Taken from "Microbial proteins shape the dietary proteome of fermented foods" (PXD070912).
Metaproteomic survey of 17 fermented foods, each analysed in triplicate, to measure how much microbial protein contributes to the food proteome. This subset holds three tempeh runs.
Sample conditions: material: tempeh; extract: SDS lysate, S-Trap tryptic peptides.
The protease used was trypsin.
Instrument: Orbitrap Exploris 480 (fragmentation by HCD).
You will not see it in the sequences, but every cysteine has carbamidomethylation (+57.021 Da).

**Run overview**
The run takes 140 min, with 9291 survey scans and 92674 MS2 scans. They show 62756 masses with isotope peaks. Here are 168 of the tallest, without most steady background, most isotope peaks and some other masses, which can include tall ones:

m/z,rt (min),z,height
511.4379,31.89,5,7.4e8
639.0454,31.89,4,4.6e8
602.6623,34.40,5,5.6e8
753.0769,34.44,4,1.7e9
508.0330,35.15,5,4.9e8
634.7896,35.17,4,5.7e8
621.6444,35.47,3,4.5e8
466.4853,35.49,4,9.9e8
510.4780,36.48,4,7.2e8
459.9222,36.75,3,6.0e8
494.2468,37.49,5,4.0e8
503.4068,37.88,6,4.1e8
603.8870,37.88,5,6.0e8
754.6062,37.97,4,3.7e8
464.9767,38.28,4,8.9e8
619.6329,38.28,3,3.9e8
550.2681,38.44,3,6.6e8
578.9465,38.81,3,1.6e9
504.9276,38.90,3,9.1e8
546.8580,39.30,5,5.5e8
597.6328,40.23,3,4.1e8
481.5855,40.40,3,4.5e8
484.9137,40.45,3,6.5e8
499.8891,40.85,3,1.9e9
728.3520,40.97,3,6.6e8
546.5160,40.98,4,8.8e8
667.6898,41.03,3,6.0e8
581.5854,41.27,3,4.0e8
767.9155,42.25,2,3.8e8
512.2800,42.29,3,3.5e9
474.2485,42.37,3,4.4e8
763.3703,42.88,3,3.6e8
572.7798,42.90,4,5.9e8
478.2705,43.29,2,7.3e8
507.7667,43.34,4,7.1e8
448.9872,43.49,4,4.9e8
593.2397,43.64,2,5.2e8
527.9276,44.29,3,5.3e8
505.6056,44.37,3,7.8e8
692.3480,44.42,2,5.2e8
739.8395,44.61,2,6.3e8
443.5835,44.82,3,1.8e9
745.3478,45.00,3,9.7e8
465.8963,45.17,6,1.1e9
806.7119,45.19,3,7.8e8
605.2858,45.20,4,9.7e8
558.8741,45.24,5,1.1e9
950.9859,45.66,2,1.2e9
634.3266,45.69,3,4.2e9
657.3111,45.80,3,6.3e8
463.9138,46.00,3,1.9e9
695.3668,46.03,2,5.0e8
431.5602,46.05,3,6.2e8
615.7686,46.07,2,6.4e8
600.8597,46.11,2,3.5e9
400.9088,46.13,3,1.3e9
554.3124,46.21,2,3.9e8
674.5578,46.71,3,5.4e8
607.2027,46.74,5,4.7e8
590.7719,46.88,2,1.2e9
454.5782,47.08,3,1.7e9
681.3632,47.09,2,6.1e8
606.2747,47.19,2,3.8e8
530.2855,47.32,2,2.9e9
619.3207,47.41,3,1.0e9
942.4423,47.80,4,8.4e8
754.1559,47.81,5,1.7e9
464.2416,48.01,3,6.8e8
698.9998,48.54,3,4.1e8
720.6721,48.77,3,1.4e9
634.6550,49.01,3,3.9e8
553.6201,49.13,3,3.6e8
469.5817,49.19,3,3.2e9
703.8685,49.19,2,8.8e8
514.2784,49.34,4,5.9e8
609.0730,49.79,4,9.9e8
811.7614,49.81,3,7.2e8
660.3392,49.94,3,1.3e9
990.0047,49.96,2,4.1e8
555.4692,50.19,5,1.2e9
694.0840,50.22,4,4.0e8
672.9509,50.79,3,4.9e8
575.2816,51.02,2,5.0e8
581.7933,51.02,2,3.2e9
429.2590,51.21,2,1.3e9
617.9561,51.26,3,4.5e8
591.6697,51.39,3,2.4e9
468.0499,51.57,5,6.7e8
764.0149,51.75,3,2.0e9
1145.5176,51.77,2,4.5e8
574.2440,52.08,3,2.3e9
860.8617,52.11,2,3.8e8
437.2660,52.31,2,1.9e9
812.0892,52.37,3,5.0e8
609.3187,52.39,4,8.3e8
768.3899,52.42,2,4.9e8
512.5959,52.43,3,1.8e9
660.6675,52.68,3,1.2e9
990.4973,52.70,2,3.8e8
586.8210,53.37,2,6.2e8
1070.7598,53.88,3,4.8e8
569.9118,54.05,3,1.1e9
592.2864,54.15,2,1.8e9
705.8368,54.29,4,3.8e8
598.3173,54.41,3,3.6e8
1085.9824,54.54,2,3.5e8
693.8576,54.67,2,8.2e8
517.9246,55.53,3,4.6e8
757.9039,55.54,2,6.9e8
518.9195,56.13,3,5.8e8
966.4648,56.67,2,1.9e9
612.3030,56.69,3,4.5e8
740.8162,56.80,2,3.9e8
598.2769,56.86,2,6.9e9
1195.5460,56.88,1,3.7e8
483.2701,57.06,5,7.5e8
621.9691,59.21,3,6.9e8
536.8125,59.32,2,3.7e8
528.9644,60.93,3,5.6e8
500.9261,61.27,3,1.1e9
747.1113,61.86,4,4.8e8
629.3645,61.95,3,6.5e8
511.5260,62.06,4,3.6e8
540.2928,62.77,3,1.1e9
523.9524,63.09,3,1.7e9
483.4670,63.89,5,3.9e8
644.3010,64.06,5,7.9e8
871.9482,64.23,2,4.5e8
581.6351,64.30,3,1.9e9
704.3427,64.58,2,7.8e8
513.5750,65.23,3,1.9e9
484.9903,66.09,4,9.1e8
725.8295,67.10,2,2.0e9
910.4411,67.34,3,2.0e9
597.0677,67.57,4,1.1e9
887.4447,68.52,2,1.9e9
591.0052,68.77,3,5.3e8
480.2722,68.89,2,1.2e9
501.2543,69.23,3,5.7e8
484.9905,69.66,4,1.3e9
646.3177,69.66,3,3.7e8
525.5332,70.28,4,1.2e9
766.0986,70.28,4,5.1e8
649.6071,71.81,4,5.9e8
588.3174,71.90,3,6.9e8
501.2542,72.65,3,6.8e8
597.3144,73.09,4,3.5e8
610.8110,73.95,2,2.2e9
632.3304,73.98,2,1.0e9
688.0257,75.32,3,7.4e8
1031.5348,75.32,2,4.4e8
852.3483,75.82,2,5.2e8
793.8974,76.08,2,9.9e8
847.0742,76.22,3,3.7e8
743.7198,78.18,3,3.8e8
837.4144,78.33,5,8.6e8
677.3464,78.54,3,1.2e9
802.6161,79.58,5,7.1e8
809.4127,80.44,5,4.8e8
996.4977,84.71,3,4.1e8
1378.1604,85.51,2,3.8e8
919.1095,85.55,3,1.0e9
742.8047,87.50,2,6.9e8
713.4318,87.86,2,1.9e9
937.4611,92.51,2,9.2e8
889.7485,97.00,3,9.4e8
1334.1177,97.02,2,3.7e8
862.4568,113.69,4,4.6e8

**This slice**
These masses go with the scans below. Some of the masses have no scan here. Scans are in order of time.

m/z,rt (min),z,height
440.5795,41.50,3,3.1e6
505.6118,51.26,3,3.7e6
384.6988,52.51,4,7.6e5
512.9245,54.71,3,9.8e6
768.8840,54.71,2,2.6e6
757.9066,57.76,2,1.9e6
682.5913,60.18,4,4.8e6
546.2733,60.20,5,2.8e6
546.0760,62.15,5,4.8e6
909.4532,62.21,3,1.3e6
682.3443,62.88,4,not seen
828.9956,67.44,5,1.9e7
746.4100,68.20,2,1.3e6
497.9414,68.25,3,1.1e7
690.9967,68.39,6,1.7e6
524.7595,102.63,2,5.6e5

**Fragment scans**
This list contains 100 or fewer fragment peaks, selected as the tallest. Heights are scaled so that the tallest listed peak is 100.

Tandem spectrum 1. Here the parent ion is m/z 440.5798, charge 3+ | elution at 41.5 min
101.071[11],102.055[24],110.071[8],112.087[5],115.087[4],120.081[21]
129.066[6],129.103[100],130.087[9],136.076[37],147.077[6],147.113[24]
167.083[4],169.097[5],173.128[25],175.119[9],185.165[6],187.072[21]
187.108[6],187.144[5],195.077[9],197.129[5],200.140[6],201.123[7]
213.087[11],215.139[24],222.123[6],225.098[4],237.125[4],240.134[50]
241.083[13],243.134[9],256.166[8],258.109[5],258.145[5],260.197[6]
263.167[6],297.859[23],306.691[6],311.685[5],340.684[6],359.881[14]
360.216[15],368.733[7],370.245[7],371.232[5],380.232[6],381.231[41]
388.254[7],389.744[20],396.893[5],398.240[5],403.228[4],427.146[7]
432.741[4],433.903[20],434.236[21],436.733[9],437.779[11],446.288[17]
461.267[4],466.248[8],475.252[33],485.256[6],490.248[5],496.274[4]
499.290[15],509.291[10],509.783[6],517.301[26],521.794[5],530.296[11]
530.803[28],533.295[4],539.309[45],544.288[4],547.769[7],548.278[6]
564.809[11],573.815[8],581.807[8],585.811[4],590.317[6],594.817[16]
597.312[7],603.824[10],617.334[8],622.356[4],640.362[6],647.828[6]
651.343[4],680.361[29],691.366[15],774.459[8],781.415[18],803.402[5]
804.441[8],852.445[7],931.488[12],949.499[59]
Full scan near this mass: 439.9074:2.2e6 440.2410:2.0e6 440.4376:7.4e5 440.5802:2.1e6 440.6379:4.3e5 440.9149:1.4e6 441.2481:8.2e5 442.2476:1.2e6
Fragment annotation: Q immonium = 101.071, E immonium = 102.055, y1-18 = 129.103, y1-17 = 130.087, Y immonium = 136.076, y1 = 147.113, a2 = 215.139, b2 = 243.134, y2 = 260.197, b6-18^2 = 311.685, y5^2 = 340.684, y3-18 = 370.245, b3 = 371.232, y3 = 388.254, internal KPAT = 398.240, y8-18^2 = 466.248, y8^2 = 475.252, y4-18 = 499.290, y4 = 517.301, y9-18^2 = 530.296, y10-18^2 = 594.817, y10^2 = 603.824, b6-18 = 622.356, b6 = 640.362, y5 = 680.361, y6 = 781.415, y7 = 852.445, y8-18 = 931.488, y8 = 949.499
Peptide call: LEKPATYEQIK - 99%

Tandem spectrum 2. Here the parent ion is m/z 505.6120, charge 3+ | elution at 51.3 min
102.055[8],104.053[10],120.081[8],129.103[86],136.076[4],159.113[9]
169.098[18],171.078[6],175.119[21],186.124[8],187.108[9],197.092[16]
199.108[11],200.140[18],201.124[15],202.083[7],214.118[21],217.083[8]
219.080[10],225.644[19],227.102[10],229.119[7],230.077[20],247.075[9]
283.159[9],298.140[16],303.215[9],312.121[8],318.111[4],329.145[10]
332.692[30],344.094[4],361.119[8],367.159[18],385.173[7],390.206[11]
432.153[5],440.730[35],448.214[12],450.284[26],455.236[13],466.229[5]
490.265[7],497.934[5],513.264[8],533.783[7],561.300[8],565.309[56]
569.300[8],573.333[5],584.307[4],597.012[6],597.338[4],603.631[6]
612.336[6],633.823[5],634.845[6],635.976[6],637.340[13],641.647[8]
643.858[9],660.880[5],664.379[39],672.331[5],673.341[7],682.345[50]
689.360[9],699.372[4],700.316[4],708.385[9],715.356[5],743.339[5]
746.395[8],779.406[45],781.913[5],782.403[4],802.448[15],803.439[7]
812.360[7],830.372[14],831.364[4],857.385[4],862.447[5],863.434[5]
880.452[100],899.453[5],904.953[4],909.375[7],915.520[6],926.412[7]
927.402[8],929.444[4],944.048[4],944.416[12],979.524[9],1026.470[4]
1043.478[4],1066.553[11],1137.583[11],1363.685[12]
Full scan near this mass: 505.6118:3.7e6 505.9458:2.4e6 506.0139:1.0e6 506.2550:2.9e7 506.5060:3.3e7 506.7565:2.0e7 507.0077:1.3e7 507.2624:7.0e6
Fragment annotation: E immonium = 102.055, y1 = 175.119, a2 = 201.124, b2 = 229.119, y4 = 448.214, y5 = 561.300, b11-18^2 = 597.338, y11-18^2 = 634.845, y11^2 = 643.858, y6-17 = 672.331, y6 = 689.360, y12-18^2 = 699.372, y12^2 = 708.385, y7 = 802.448, y8 = 915.520
Peptide call: VEENKILQISGER - 90%

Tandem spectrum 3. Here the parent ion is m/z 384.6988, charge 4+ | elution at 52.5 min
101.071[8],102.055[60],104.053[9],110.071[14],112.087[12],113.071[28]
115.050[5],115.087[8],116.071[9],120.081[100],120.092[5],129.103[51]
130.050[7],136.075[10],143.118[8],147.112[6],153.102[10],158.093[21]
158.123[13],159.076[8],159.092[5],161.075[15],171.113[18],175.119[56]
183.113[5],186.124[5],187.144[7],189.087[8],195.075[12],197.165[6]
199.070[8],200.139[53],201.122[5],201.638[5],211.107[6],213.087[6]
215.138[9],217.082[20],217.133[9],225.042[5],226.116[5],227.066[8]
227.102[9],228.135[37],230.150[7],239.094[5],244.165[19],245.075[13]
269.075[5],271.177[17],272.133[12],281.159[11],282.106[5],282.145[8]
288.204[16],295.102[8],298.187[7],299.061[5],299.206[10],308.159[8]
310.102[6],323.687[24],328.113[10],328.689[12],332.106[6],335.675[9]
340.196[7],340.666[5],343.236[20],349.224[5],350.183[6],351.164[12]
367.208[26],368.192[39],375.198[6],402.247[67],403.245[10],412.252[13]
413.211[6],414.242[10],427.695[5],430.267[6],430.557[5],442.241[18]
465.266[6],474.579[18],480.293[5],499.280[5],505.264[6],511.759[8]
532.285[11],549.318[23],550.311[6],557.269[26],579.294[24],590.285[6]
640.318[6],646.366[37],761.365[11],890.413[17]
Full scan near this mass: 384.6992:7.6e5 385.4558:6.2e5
Fragment annotation: E immonium = 102.055, R-17 immonium = 112.087, F immonium = 120.081, y1-17 = 158.093, y1 = 175.119, b2 = 230.150, y2-17 = 271.177, y2 = 288.204, y5^2 = 323.687, b3 = 343.236, y3 = 402.247, b4-18 = 412.252, b4 = 430.267, y4-17 = 532.285, y4 = 549.318, y5 = 646.366, b7 = 761.365, b8 = 890.413
Peptide call: KTISSEDEPFNLR - 99%

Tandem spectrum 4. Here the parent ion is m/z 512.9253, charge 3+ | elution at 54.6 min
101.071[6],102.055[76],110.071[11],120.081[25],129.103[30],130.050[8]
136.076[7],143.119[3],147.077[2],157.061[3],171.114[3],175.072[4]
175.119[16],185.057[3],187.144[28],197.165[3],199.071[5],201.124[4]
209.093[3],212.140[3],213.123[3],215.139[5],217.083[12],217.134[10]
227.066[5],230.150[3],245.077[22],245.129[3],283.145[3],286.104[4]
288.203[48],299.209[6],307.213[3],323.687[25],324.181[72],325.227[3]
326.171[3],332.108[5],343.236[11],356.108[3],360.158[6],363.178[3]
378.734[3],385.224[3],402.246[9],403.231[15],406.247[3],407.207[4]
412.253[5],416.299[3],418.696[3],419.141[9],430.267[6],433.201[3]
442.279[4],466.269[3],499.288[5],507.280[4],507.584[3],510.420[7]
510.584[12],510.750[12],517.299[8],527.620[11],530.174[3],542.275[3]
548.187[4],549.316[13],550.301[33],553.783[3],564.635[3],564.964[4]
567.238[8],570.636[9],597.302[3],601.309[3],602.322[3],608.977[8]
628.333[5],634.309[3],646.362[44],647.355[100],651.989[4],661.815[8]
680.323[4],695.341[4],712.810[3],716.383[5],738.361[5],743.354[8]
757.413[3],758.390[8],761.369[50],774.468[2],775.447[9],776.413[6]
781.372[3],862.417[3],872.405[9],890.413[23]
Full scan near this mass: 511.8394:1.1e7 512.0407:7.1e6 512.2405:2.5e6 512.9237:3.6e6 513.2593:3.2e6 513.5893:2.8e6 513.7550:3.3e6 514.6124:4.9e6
Against scan 3, this peptide measures about 0.99 Da heavier. The peaks in common include that scan's b2, b3, b4, b7, b8, y1 and y2. Moved by the same mass, divided by the ion's charge: scan 3's y3 to 403.231, y4 to 550.301, y5 to 647.355, y5^2 to 324.181.
Fragment annotation: E immonium = 102.055, F immonium = 120.081, internal SS-28 = 147.077, internal SS-18 = 157.061, internal SS = 175.072, y1 = 175.119, internal TI-28 = 187.144, internal SE-18 = 199.071, internal IS = 201.124, b2-18 = 212.140, b2-17 = 213.123, internal TI = 215.139, internal SE = 217.083, internal PF-28 = 217.134, internal ED-18 = 227.066, b2 = 230.150, internal ED = 245.077, internal PF = 245.129, y2 = 288.203, y5^2 = 324.181, b3-18 = 325.227, internal SED = 332.108, b3 = 343.236, internal PFN(deam) = 360.158, y3 = 403.231, b4-18 = 412.253, internal SSED = 419.141, b4 = 430.267, b5-18 = 499.288, b5 = 517.299, y4 = 550.301, b6-18 = 628.333, y5 = 647.355, b7-18 = 743.354, y6-18 = 758.390, b7 = 761.369, a8 = 862.417, b8-18 = 872.405, b8 = 890.413
Peptide call: KTISSEDEPFN(deam)LR - 95%

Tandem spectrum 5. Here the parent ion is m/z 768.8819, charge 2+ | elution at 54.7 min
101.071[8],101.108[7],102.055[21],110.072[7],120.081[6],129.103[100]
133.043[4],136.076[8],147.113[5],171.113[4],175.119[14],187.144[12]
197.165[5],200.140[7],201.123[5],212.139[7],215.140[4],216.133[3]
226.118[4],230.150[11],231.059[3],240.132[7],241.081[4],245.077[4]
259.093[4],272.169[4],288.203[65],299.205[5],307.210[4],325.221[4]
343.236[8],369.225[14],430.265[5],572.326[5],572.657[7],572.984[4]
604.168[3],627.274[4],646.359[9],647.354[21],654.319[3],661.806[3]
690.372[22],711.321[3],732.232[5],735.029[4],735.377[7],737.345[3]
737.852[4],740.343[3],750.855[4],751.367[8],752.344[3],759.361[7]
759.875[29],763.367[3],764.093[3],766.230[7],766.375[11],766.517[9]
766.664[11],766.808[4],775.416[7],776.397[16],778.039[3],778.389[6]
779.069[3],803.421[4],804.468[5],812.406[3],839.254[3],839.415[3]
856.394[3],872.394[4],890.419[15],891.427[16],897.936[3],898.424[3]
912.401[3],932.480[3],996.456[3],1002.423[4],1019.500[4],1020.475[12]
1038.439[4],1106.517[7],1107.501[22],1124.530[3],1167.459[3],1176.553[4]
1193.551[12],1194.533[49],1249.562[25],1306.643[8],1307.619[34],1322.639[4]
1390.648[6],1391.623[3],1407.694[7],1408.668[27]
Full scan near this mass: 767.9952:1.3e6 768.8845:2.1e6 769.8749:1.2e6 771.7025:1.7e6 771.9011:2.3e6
Same neutral mass as scan 4, in a different charge state and at about the same time. Recurring here: scan 4's b2, b3, b4, b8, y1, y2 and y5.
Fragment annotation: a1 = 101.108, E immonium = 102.055, F immonium = 120.081, y1 = 175.119, internal TI-28 = 187.144, internal IS = 201.123, b2-18 = 212.139, internal TI = 215.140, b2 = 230.150, internal ED = 245.077, y2 = 288.203, b3-18 = 325.221, b3 = 343.236, b4 = 430.265, y5 = 647.354, y11^2 = 654.319, y6-17 = 759.361, p-18^2 = 759.875, y6 = 776.397, b8-18 = 872.394, b8 = 890.419, y7 = 891.427, y8 = 1020.475, y9 = 1107.501, y10 = 1194.533, b11 = 1249.562, y11 = 1307.619, y12-18 = 1390.648, y12-17 = 1391.623, y12 = 1408.668
Peptide call: KTISSEDEPFN(deam)LR - 99%

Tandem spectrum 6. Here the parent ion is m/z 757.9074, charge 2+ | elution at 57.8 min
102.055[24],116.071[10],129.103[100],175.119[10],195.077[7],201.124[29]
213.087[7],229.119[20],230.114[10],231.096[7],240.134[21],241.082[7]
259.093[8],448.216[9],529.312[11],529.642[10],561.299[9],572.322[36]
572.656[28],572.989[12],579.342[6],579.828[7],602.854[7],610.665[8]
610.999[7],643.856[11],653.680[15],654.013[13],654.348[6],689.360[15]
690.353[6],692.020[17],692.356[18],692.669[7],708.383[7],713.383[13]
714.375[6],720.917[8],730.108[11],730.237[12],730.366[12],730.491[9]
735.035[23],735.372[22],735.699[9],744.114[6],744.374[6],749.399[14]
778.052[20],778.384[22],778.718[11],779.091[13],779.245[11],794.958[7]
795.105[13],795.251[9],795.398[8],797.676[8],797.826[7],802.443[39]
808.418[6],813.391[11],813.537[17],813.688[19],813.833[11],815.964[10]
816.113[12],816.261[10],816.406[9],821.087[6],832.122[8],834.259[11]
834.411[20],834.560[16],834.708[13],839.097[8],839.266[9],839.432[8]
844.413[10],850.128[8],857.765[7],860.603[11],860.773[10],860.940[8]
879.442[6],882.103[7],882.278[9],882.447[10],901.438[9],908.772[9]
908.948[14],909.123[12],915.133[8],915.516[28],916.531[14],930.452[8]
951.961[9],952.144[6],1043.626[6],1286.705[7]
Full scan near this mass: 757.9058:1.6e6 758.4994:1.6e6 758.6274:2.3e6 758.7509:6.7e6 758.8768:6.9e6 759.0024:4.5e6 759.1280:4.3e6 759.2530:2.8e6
The same neutral mass as scan 2, at another charge, but 6 min later. Shared peaks include scan 2's y1, y4, y5, y6, y7, y8, y11^2 and y12^2.
Fragment annotation: E immonium = 102.055, y1 = 175.119, a2 = 201.124, b2 = 229.119, y4 = 448.216, y5 = 561.299, y10^2 = 579.342, y11^2 = 643.856, y6 = 689.360, y12^2 = 708.383, b6 = 713.383, p-17^2 = 749.399, y7 = 802.443, y8 = 915.516, y9 = 1043.626, y11 = 1286.705
Peptide call: VEENKILQISGER - 99%

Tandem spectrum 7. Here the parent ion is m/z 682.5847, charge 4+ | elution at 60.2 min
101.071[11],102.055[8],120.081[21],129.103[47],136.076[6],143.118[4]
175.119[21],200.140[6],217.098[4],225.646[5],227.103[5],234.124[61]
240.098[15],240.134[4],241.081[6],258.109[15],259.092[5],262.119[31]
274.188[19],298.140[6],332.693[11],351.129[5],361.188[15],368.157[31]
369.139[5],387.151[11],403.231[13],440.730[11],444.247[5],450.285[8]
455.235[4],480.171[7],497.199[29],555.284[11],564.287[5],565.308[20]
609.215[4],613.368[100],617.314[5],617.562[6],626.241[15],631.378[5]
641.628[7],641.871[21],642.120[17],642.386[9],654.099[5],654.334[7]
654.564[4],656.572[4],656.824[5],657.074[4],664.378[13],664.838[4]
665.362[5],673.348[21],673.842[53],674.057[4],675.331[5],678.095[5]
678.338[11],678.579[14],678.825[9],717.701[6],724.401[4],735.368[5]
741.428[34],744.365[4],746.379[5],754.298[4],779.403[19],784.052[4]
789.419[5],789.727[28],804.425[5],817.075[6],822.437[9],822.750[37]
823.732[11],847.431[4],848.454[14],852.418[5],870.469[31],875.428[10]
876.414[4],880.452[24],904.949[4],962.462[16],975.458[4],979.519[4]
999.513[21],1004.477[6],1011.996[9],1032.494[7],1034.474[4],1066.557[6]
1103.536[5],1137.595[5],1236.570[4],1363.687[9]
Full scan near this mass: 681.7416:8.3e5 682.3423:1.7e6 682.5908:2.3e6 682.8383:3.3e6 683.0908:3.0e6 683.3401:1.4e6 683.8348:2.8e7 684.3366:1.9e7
Fragment annotation: E immonium = 102.055, F immonium = 120.081, y1 = 175.119, internal AK = 200.140, y3^2 = 225.646, internal PE = 227.103, a2 = 234.124, b2 = 262.119, internal PEA = 298.140, y5^2 = 332.693, b3 = 361.188, y7^2 = 440.730, internal VSEK = 444.247, y3 = 450.285, y12^3 = 455.235, y4 = 565.308, y22^4 = 617.314, y22^4+i = 617.562, y5 = 664.378, y12-18^2 = 673.348, y12-17^2 = 673.842, p-18^4 = 678.095, p-17^4 = 678.338, y19^3 = 717.701, y6 = 779.403, y21^3 = 789.727, b7 = 804.425, y22^3 = 822.750, y15^2 = 847.431, y7 = 880.452, y16^2 = 904.949, y17^2 = 962.462, y8 = 979.519, y18^2 = 1011.996, b19^2 = 1032.494, b9 = 1034.474, y9 = 1066.557, y10 = 1137.595, b11 = 1236.570, y12 = 1363.687
Peptide call: NFVSEKVN(deam)DMAKPEASVTDVDFKR - 99%

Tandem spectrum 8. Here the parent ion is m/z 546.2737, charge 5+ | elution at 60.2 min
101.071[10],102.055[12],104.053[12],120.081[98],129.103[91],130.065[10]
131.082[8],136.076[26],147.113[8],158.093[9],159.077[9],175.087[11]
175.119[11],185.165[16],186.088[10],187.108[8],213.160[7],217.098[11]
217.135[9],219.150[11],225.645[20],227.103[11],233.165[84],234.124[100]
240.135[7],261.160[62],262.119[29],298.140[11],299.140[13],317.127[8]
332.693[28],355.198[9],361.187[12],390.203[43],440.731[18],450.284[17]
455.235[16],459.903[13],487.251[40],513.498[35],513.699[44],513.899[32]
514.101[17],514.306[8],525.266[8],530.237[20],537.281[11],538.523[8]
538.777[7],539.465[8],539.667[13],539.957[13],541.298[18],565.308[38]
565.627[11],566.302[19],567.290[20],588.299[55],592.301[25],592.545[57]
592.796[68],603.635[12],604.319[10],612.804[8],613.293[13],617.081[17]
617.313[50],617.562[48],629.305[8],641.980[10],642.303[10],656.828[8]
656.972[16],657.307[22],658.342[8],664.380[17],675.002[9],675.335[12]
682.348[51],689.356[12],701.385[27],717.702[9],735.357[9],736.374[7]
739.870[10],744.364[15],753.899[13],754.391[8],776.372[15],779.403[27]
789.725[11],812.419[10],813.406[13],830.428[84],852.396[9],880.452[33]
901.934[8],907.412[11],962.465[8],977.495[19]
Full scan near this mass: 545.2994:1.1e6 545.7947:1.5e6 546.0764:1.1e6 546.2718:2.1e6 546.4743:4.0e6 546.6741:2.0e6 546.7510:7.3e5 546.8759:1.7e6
Same neutral mass as scan 7, in a different charge state and at about the same time. Shared peaks include that scan's y5^2, y6, y7, y7^2, y12^3, y17^2, y19^3 and y21^3.
Fragment annotation: E immonium = 102.055, M immonium = 104.053, F immonium = 120.081, y1-17 = 158.093, y1 = 175.119, y3-17^2 = 217.135, y3^2 = 225.645, a2 = 234.124, b2 = 262.119, internal PEA = 298.140, y5^2 = 332.693, internal KPE = 355.198, b3 = 361.187, y6^2 = 390.203, y7^2 = 440.731, y3 = 450.284, y12^3 = 455.235, y9-17^2 = 525.266, y4 = 565.308, y16^3 = 603.635, y17^3 = 641.980, y5 = 664.380, y18^3 = 675.002, y18^3+i = 675.335, y12^2 = 682.348, y19^3 = 717.702, y6 = 779.403, y21^3 = 789.725, y7 = 880.452, y17^2 = 962.465
Peptide call: NFVSEKVN(deam)DMAKPEASVTDVDFKR - 80%; alternatively NFVSEKVNDMAKPEASVTDVDFKR picked at isotope +1 - 10%

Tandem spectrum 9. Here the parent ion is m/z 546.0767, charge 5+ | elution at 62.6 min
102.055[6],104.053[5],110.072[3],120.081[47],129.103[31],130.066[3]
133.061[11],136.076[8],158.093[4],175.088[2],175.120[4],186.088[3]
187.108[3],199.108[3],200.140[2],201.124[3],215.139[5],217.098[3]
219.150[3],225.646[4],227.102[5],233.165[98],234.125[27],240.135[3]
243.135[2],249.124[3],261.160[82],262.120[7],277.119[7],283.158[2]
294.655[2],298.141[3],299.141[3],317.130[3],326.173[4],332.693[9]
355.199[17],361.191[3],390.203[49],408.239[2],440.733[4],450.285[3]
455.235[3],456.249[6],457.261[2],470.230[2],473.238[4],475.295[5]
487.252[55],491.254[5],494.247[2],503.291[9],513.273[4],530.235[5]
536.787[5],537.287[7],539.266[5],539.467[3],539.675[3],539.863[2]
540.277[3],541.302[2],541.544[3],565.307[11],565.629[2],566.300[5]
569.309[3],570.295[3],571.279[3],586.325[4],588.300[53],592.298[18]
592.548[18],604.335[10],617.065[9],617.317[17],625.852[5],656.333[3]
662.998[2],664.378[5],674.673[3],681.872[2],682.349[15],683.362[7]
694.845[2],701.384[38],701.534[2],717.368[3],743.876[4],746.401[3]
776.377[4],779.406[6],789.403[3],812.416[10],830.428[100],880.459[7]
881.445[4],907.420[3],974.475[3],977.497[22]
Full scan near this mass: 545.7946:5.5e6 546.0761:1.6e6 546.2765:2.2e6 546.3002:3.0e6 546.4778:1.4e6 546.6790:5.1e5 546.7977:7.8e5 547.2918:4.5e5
Compared with scan 7, this peptide measures about 0.96 Da lighter. The peaks in common include that scan's y3, y3^2, y4, y5, y5^2, y6, y7 and y7^2. Moved by the same mass, divided by the ion's charge: scan 7's y19^3 to 717.368, y21^3 to 789.403.
Fragment annotation: E immonium = 102.055, M immonium = 104.053, F immonium = 120.081, y1-17 = 158.093, y1 = 175.120, y3^2 = 225.646, a2 = 234.125, b2 = 262.120, y4^2 = 283.158, internal PEA = 298.141, y5^2 = 332.693, internal KPE = 355.199, b3 = 361.191, y6^2 = 390.203, y7^2 = 440.733, y3 = 450.285, b12^3 = 455.235, y4 = 565.307, y10^2 = 569.309, y5 = 664.378, y18^3 = 674.673, b12^2 = 682.349, y19^3 = 717.368, y13^2 = 746.401, y6 = 779.406, y21^3 = 789.403, y7 = 880.459, b18^2 = 974.475
Peptide call: NFVSEKVNDMAKPEASVTDVDFKR - 99%

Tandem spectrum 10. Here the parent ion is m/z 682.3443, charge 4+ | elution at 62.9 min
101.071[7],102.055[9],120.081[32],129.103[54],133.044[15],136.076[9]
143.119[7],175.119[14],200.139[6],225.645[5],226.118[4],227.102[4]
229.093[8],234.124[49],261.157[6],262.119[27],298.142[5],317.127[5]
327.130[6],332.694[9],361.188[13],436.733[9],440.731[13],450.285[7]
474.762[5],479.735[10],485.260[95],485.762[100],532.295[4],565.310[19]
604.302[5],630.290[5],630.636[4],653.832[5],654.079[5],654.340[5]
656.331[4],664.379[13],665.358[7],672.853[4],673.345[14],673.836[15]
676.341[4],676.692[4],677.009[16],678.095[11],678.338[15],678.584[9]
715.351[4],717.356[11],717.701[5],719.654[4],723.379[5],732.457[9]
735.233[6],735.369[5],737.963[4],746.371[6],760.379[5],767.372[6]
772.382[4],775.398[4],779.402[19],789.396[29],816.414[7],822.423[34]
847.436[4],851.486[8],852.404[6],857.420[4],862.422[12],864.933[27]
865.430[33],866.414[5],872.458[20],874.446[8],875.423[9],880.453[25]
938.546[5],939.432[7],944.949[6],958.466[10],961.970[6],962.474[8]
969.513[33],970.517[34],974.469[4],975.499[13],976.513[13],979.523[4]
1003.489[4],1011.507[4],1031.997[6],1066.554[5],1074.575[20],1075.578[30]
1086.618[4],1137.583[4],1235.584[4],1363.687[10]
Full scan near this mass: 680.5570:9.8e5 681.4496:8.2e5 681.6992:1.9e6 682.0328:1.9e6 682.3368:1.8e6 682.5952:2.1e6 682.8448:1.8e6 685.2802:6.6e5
The same neutral mass as scan 9, in a different charge state and at about the same time. Recurring here: that scan's y3^2, y4, y5, y5^2, y6, y7, y7^2 and y21^3.
Fragment annotation: E immonium = 102.055, F immonium = 120.081, y1 = 175.119, y3^2 = 225.645, a2 = 234.124, b2 = 262.119, internal PEA = 298.142, y5^2 = 332.694, b3 = 361.188, y7^2 = 440.731, y3 = 450.285, y4 = 565.310, y23^4 = 653.832, y23^4+i = 654.079, y5 = 664.379, p-17^4 = 678.095, y20^3 = 760.379, y6 = 779.402, y21^3 = 789.396, y22^3 = 822.423, y15^2 = 847.436, y7 = 880.453, y17^2 = 961.970, y17^2+i = 962.474, b18^2 = 974.469, y8 = 979.523, y18^2 = 1011.507, b19^2 = 1031.997, y9 = 1066.554, y10 = 1137.583, b11 = 1235.584, b12 = 1363.687
Peptide call: NFVSEKVNDMAKPEASVTDVDFKR - 99%
Probably mixed in: NNNPFKFLVPPQESQKR (3+), giving b2 = 229.093, b6 = 715.351, b7 = 862.422, y7 = 872.458, y8 = 969.513, b9 = 1074.575

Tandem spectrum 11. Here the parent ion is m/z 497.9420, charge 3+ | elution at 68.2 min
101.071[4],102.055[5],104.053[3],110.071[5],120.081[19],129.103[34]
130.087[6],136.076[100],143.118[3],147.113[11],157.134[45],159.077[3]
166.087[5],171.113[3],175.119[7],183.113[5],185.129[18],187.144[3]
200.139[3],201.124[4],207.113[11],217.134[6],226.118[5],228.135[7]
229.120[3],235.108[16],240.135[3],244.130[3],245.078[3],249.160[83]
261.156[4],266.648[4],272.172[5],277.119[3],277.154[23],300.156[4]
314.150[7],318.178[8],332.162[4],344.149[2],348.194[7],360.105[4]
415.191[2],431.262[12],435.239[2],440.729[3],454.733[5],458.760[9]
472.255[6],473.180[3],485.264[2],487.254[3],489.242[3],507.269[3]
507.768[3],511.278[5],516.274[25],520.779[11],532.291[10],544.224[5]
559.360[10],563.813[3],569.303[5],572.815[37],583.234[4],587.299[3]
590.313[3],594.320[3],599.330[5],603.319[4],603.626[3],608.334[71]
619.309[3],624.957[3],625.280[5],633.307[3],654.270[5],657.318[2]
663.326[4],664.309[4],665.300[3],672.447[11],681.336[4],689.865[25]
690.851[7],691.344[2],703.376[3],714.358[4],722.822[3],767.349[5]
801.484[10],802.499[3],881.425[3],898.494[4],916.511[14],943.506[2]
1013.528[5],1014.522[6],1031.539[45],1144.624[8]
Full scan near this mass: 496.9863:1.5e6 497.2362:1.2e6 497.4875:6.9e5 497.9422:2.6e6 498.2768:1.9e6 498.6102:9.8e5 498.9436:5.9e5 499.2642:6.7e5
Fragment annotation: E immonium = 102.055, y1-18 = 129.103, y1-17 = 130.087, Y immonium = 136.076, internal LG-28 = 143.118, y1 = 147.113, internal AL-28 = 157.134, internal LG = 171.113, internal AL = 185.129, internal LD-28 = 201.124, internal YA-28 = 207.113, internal LD = 229.120, internal YA = 235.108, y2-17 = 244.130, internal DE = 245.078, a2 = 249.160, y2 = 261.156, b2 = 277.154, internal ALD = 300.156, y3 = 318.178, internal LDD = 344.149, b3 = 348.194, internal DDE = 360.105, y4 = 431.262, y8^2 = 458.760, y9-18^2 = 507.269, y9-18^2+i = 507.768, y9^2 = 516.274, y5 = 559.360, y10-18^2 = 563.813, y10^2 = 572.815, y11-18^2 = 599.330, y11^2 = 608.334, y6 = 672.447, y12^2 = 689.865, y7 = 801.484, y8-18 = 898.494, y8 = 916.511, y9-18 = 1013.528, y9-18+i = 1014.522, y9 = 1031.539, y10 = 1144.624
Peptide call: LYALDDELKLGNK - 99%

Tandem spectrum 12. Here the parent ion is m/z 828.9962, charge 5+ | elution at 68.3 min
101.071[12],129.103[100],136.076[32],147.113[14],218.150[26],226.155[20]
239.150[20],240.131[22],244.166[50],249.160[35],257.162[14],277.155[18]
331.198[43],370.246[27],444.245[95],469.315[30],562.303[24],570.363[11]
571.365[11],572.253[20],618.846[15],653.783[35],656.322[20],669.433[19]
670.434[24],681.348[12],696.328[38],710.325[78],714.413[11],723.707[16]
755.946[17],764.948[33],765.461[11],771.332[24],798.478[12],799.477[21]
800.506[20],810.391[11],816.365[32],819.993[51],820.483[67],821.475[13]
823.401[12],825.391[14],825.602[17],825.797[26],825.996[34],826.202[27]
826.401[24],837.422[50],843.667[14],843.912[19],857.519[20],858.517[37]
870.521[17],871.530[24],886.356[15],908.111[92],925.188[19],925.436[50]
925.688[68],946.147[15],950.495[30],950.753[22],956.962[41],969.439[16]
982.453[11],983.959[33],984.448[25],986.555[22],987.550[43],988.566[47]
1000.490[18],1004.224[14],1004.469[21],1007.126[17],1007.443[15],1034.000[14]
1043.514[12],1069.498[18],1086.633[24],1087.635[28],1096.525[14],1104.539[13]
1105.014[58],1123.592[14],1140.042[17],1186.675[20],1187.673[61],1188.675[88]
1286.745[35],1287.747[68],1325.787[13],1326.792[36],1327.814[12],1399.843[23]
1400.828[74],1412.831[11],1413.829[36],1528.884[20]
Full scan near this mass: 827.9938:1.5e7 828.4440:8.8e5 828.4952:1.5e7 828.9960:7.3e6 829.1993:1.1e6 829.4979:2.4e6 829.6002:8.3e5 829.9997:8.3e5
Fragment annotation: y1-18 = 129.103, Y immonium = 136.076, y1 = 147.113, y2 = 218.150, b2 = 226.155, y4 = 444.245, y10^2 = 562.303, b9^2 = 572.253, y11^2 = 618.846, b10^2 = 653.783, y6 = 656.322, b11^2 = 710.325, y19^3 = 723.707, b6 = 771.332, b13^2 = 816.365, p-18^5 = 825.391, y22^3 = 837.422, y15^2 = 843.912, b7 = 886.356, y24^3 = 908.111, y17^2 = 956.962, y10 = 1123.592
Peptide call: KPEDWDDKEYIPDPEDKKPEGYDDIPKELPDPEAK - 90%
Probably mixed in: KQIVTVEGGLSVISPK (2+), giving y2 = 244.166, b2 = 257.162, y3 = 331.198, b3 = 370.246, b4 = 469.315, b5 = 570.363, b6 = 669.433, y10 = 986.555, y12 = 1186.675

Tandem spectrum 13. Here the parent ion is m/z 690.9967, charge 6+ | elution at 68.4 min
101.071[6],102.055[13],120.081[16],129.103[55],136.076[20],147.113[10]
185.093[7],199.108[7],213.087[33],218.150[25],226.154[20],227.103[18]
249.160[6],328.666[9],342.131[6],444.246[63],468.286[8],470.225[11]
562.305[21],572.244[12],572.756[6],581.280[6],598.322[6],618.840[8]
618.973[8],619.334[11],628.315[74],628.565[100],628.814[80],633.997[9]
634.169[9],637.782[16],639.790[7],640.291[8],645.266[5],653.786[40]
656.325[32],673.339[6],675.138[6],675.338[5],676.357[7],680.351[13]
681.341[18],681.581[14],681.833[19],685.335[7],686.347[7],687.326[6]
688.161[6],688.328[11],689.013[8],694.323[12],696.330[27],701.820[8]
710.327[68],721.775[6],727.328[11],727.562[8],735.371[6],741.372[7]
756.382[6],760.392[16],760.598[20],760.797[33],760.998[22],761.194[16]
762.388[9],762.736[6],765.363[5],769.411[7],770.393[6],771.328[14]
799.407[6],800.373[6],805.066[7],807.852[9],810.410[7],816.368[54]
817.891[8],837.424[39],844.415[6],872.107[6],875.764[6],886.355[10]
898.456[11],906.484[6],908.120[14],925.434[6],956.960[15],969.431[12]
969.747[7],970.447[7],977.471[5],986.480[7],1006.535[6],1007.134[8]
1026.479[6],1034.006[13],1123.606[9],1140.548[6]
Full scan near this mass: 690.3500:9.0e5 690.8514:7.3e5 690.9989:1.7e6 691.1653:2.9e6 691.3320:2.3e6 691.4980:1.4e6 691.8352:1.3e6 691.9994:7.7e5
Same neutral mass as scan 12, in a different charge state and at about the same time. The peaks in common include that scan's y4, y6, y10, y10^2, y11^2, y17^2, y22^3 and y24^3.
Fragment annotation: E immonium = 102.055, y1-18 = 129.103, Y immonium = 136.076, y1 = 147.113, y2 = 218.150, b2 = 226.154, b4-17^2 = 227.103, y6^2 = 328.666, internal PED = 342.131, y4 = 444.246, internal IPKE = 468.286, b4 = 470.225, y10^2 = 562.305, b9^2 = 572.244, internal PEDKK = 598.322, y11^2 = 618.840, b10-17^2 = 645.266, b10^2 = 653.786, y6 = 656.325, y12^2 = 676.357, p-17^6 = 688.161, p-17^6+i = 688.328, b11-17^2 = 701.820, b11^2 = 710.327, y7 = 769.411, b6 = 771.328, y21^3 = 805.066, b13-17^2 = 807.852, b13^2 = 816.368, y22^3 = 837.424, y23^3 = 875.764, b7 = 886.355, y8 = 898.456, y24^3 = 908.120, y17^2 = 956.960, y10 = 1123.606
Peptide call: KPEDWDDKEYIPDPEDKKPEGYDDIPKELPDPEAK - 98%

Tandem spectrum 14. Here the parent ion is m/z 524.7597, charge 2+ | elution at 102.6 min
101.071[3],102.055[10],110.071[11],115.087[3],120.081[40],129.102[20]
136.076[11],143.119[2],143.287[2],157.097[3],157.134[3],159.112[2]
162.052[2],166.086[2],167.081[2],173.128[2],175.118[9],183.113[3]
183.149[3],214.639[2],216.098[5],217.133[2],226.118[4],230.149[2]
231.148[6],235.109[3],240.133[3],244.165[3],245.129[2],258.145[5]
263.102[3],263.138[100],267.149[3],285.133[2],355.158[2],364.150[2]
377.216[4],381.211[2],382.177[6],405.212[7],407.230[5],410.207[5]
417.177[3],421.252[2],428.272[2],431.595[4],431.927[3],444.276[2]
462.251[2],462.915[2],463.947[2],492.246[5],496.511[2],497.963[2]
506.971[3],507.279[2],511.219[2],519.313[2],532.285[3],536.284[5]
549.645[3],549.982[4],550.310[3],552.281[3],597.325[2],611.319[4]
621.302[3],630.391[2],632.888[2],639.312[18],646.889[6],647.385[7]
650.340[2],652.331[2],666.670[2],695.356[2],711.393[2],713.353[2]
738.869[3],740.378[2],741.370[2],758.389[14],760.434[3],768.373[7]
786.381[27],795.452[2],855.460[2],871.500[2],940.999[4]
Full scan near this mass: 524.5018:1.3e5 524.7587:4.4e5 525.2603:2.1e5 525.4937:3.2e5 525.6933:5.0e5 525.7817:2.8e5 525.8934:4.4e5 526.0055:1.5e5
Fragment annotation: E immonium = 102.055, F immonium = 120.081, y1 = 166.086, a2 = 230.149, internal SF = 235.109, b2-18 = 240.133, y2-18 = 245.129, b2 = 258.145, y2 = 263.138, internal ESF = 364.150, internal SFF = 382.177, y3 = 410.207, b4 = 492.246, internal ESFF = 511.219, a5 = 611.319, b5-18 = 621.302, b5 = 639.312, a6 = 758.389, b6-18 = 768.373, b6 = 786.381
Peptide call: KESFFFPF - 98%

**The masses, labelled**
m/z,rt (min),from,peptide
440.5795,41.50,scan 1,LEKPATYEQIK
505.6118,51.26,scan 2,VEENKILQISGER
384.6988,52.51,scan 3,KTISSEDEPFNLR
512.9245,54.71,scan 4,KTISSEDEPFN(deam)LR
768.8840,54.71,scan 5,KTISSEDEPFN(deam)LR
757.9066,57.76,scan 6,VEENKILQISGER
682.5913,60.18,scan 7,NFVSEKVN(deam)DMAKPEASVTDVDFKR
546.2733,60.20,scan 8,NFVSEKVN(deam)DMAKPEASVTDVDFKR (uncertain)
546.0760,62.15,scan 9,NFVSEKVNDMAKPEASVTDVDFKR
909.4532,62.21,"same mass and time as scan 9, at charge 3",NFVSEKVNDMAKPEASVTDVDFKR
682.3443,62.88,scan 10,NFVSEKVNDMAKPEASVTDVDFKR
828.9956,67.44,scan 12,KPEDWDDKEYIPDPEDKKPEGYDDIPKELPDPEAK
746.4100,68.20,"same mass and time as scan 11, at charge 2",LYALDDELKLGNK
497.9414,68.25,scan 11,LYALDDELKLGNK
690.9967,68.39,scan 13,KPEDWDDKEYIPDPEDKKPEGYDDIPKELPDPEAK
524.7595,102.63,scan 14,KESFFFPF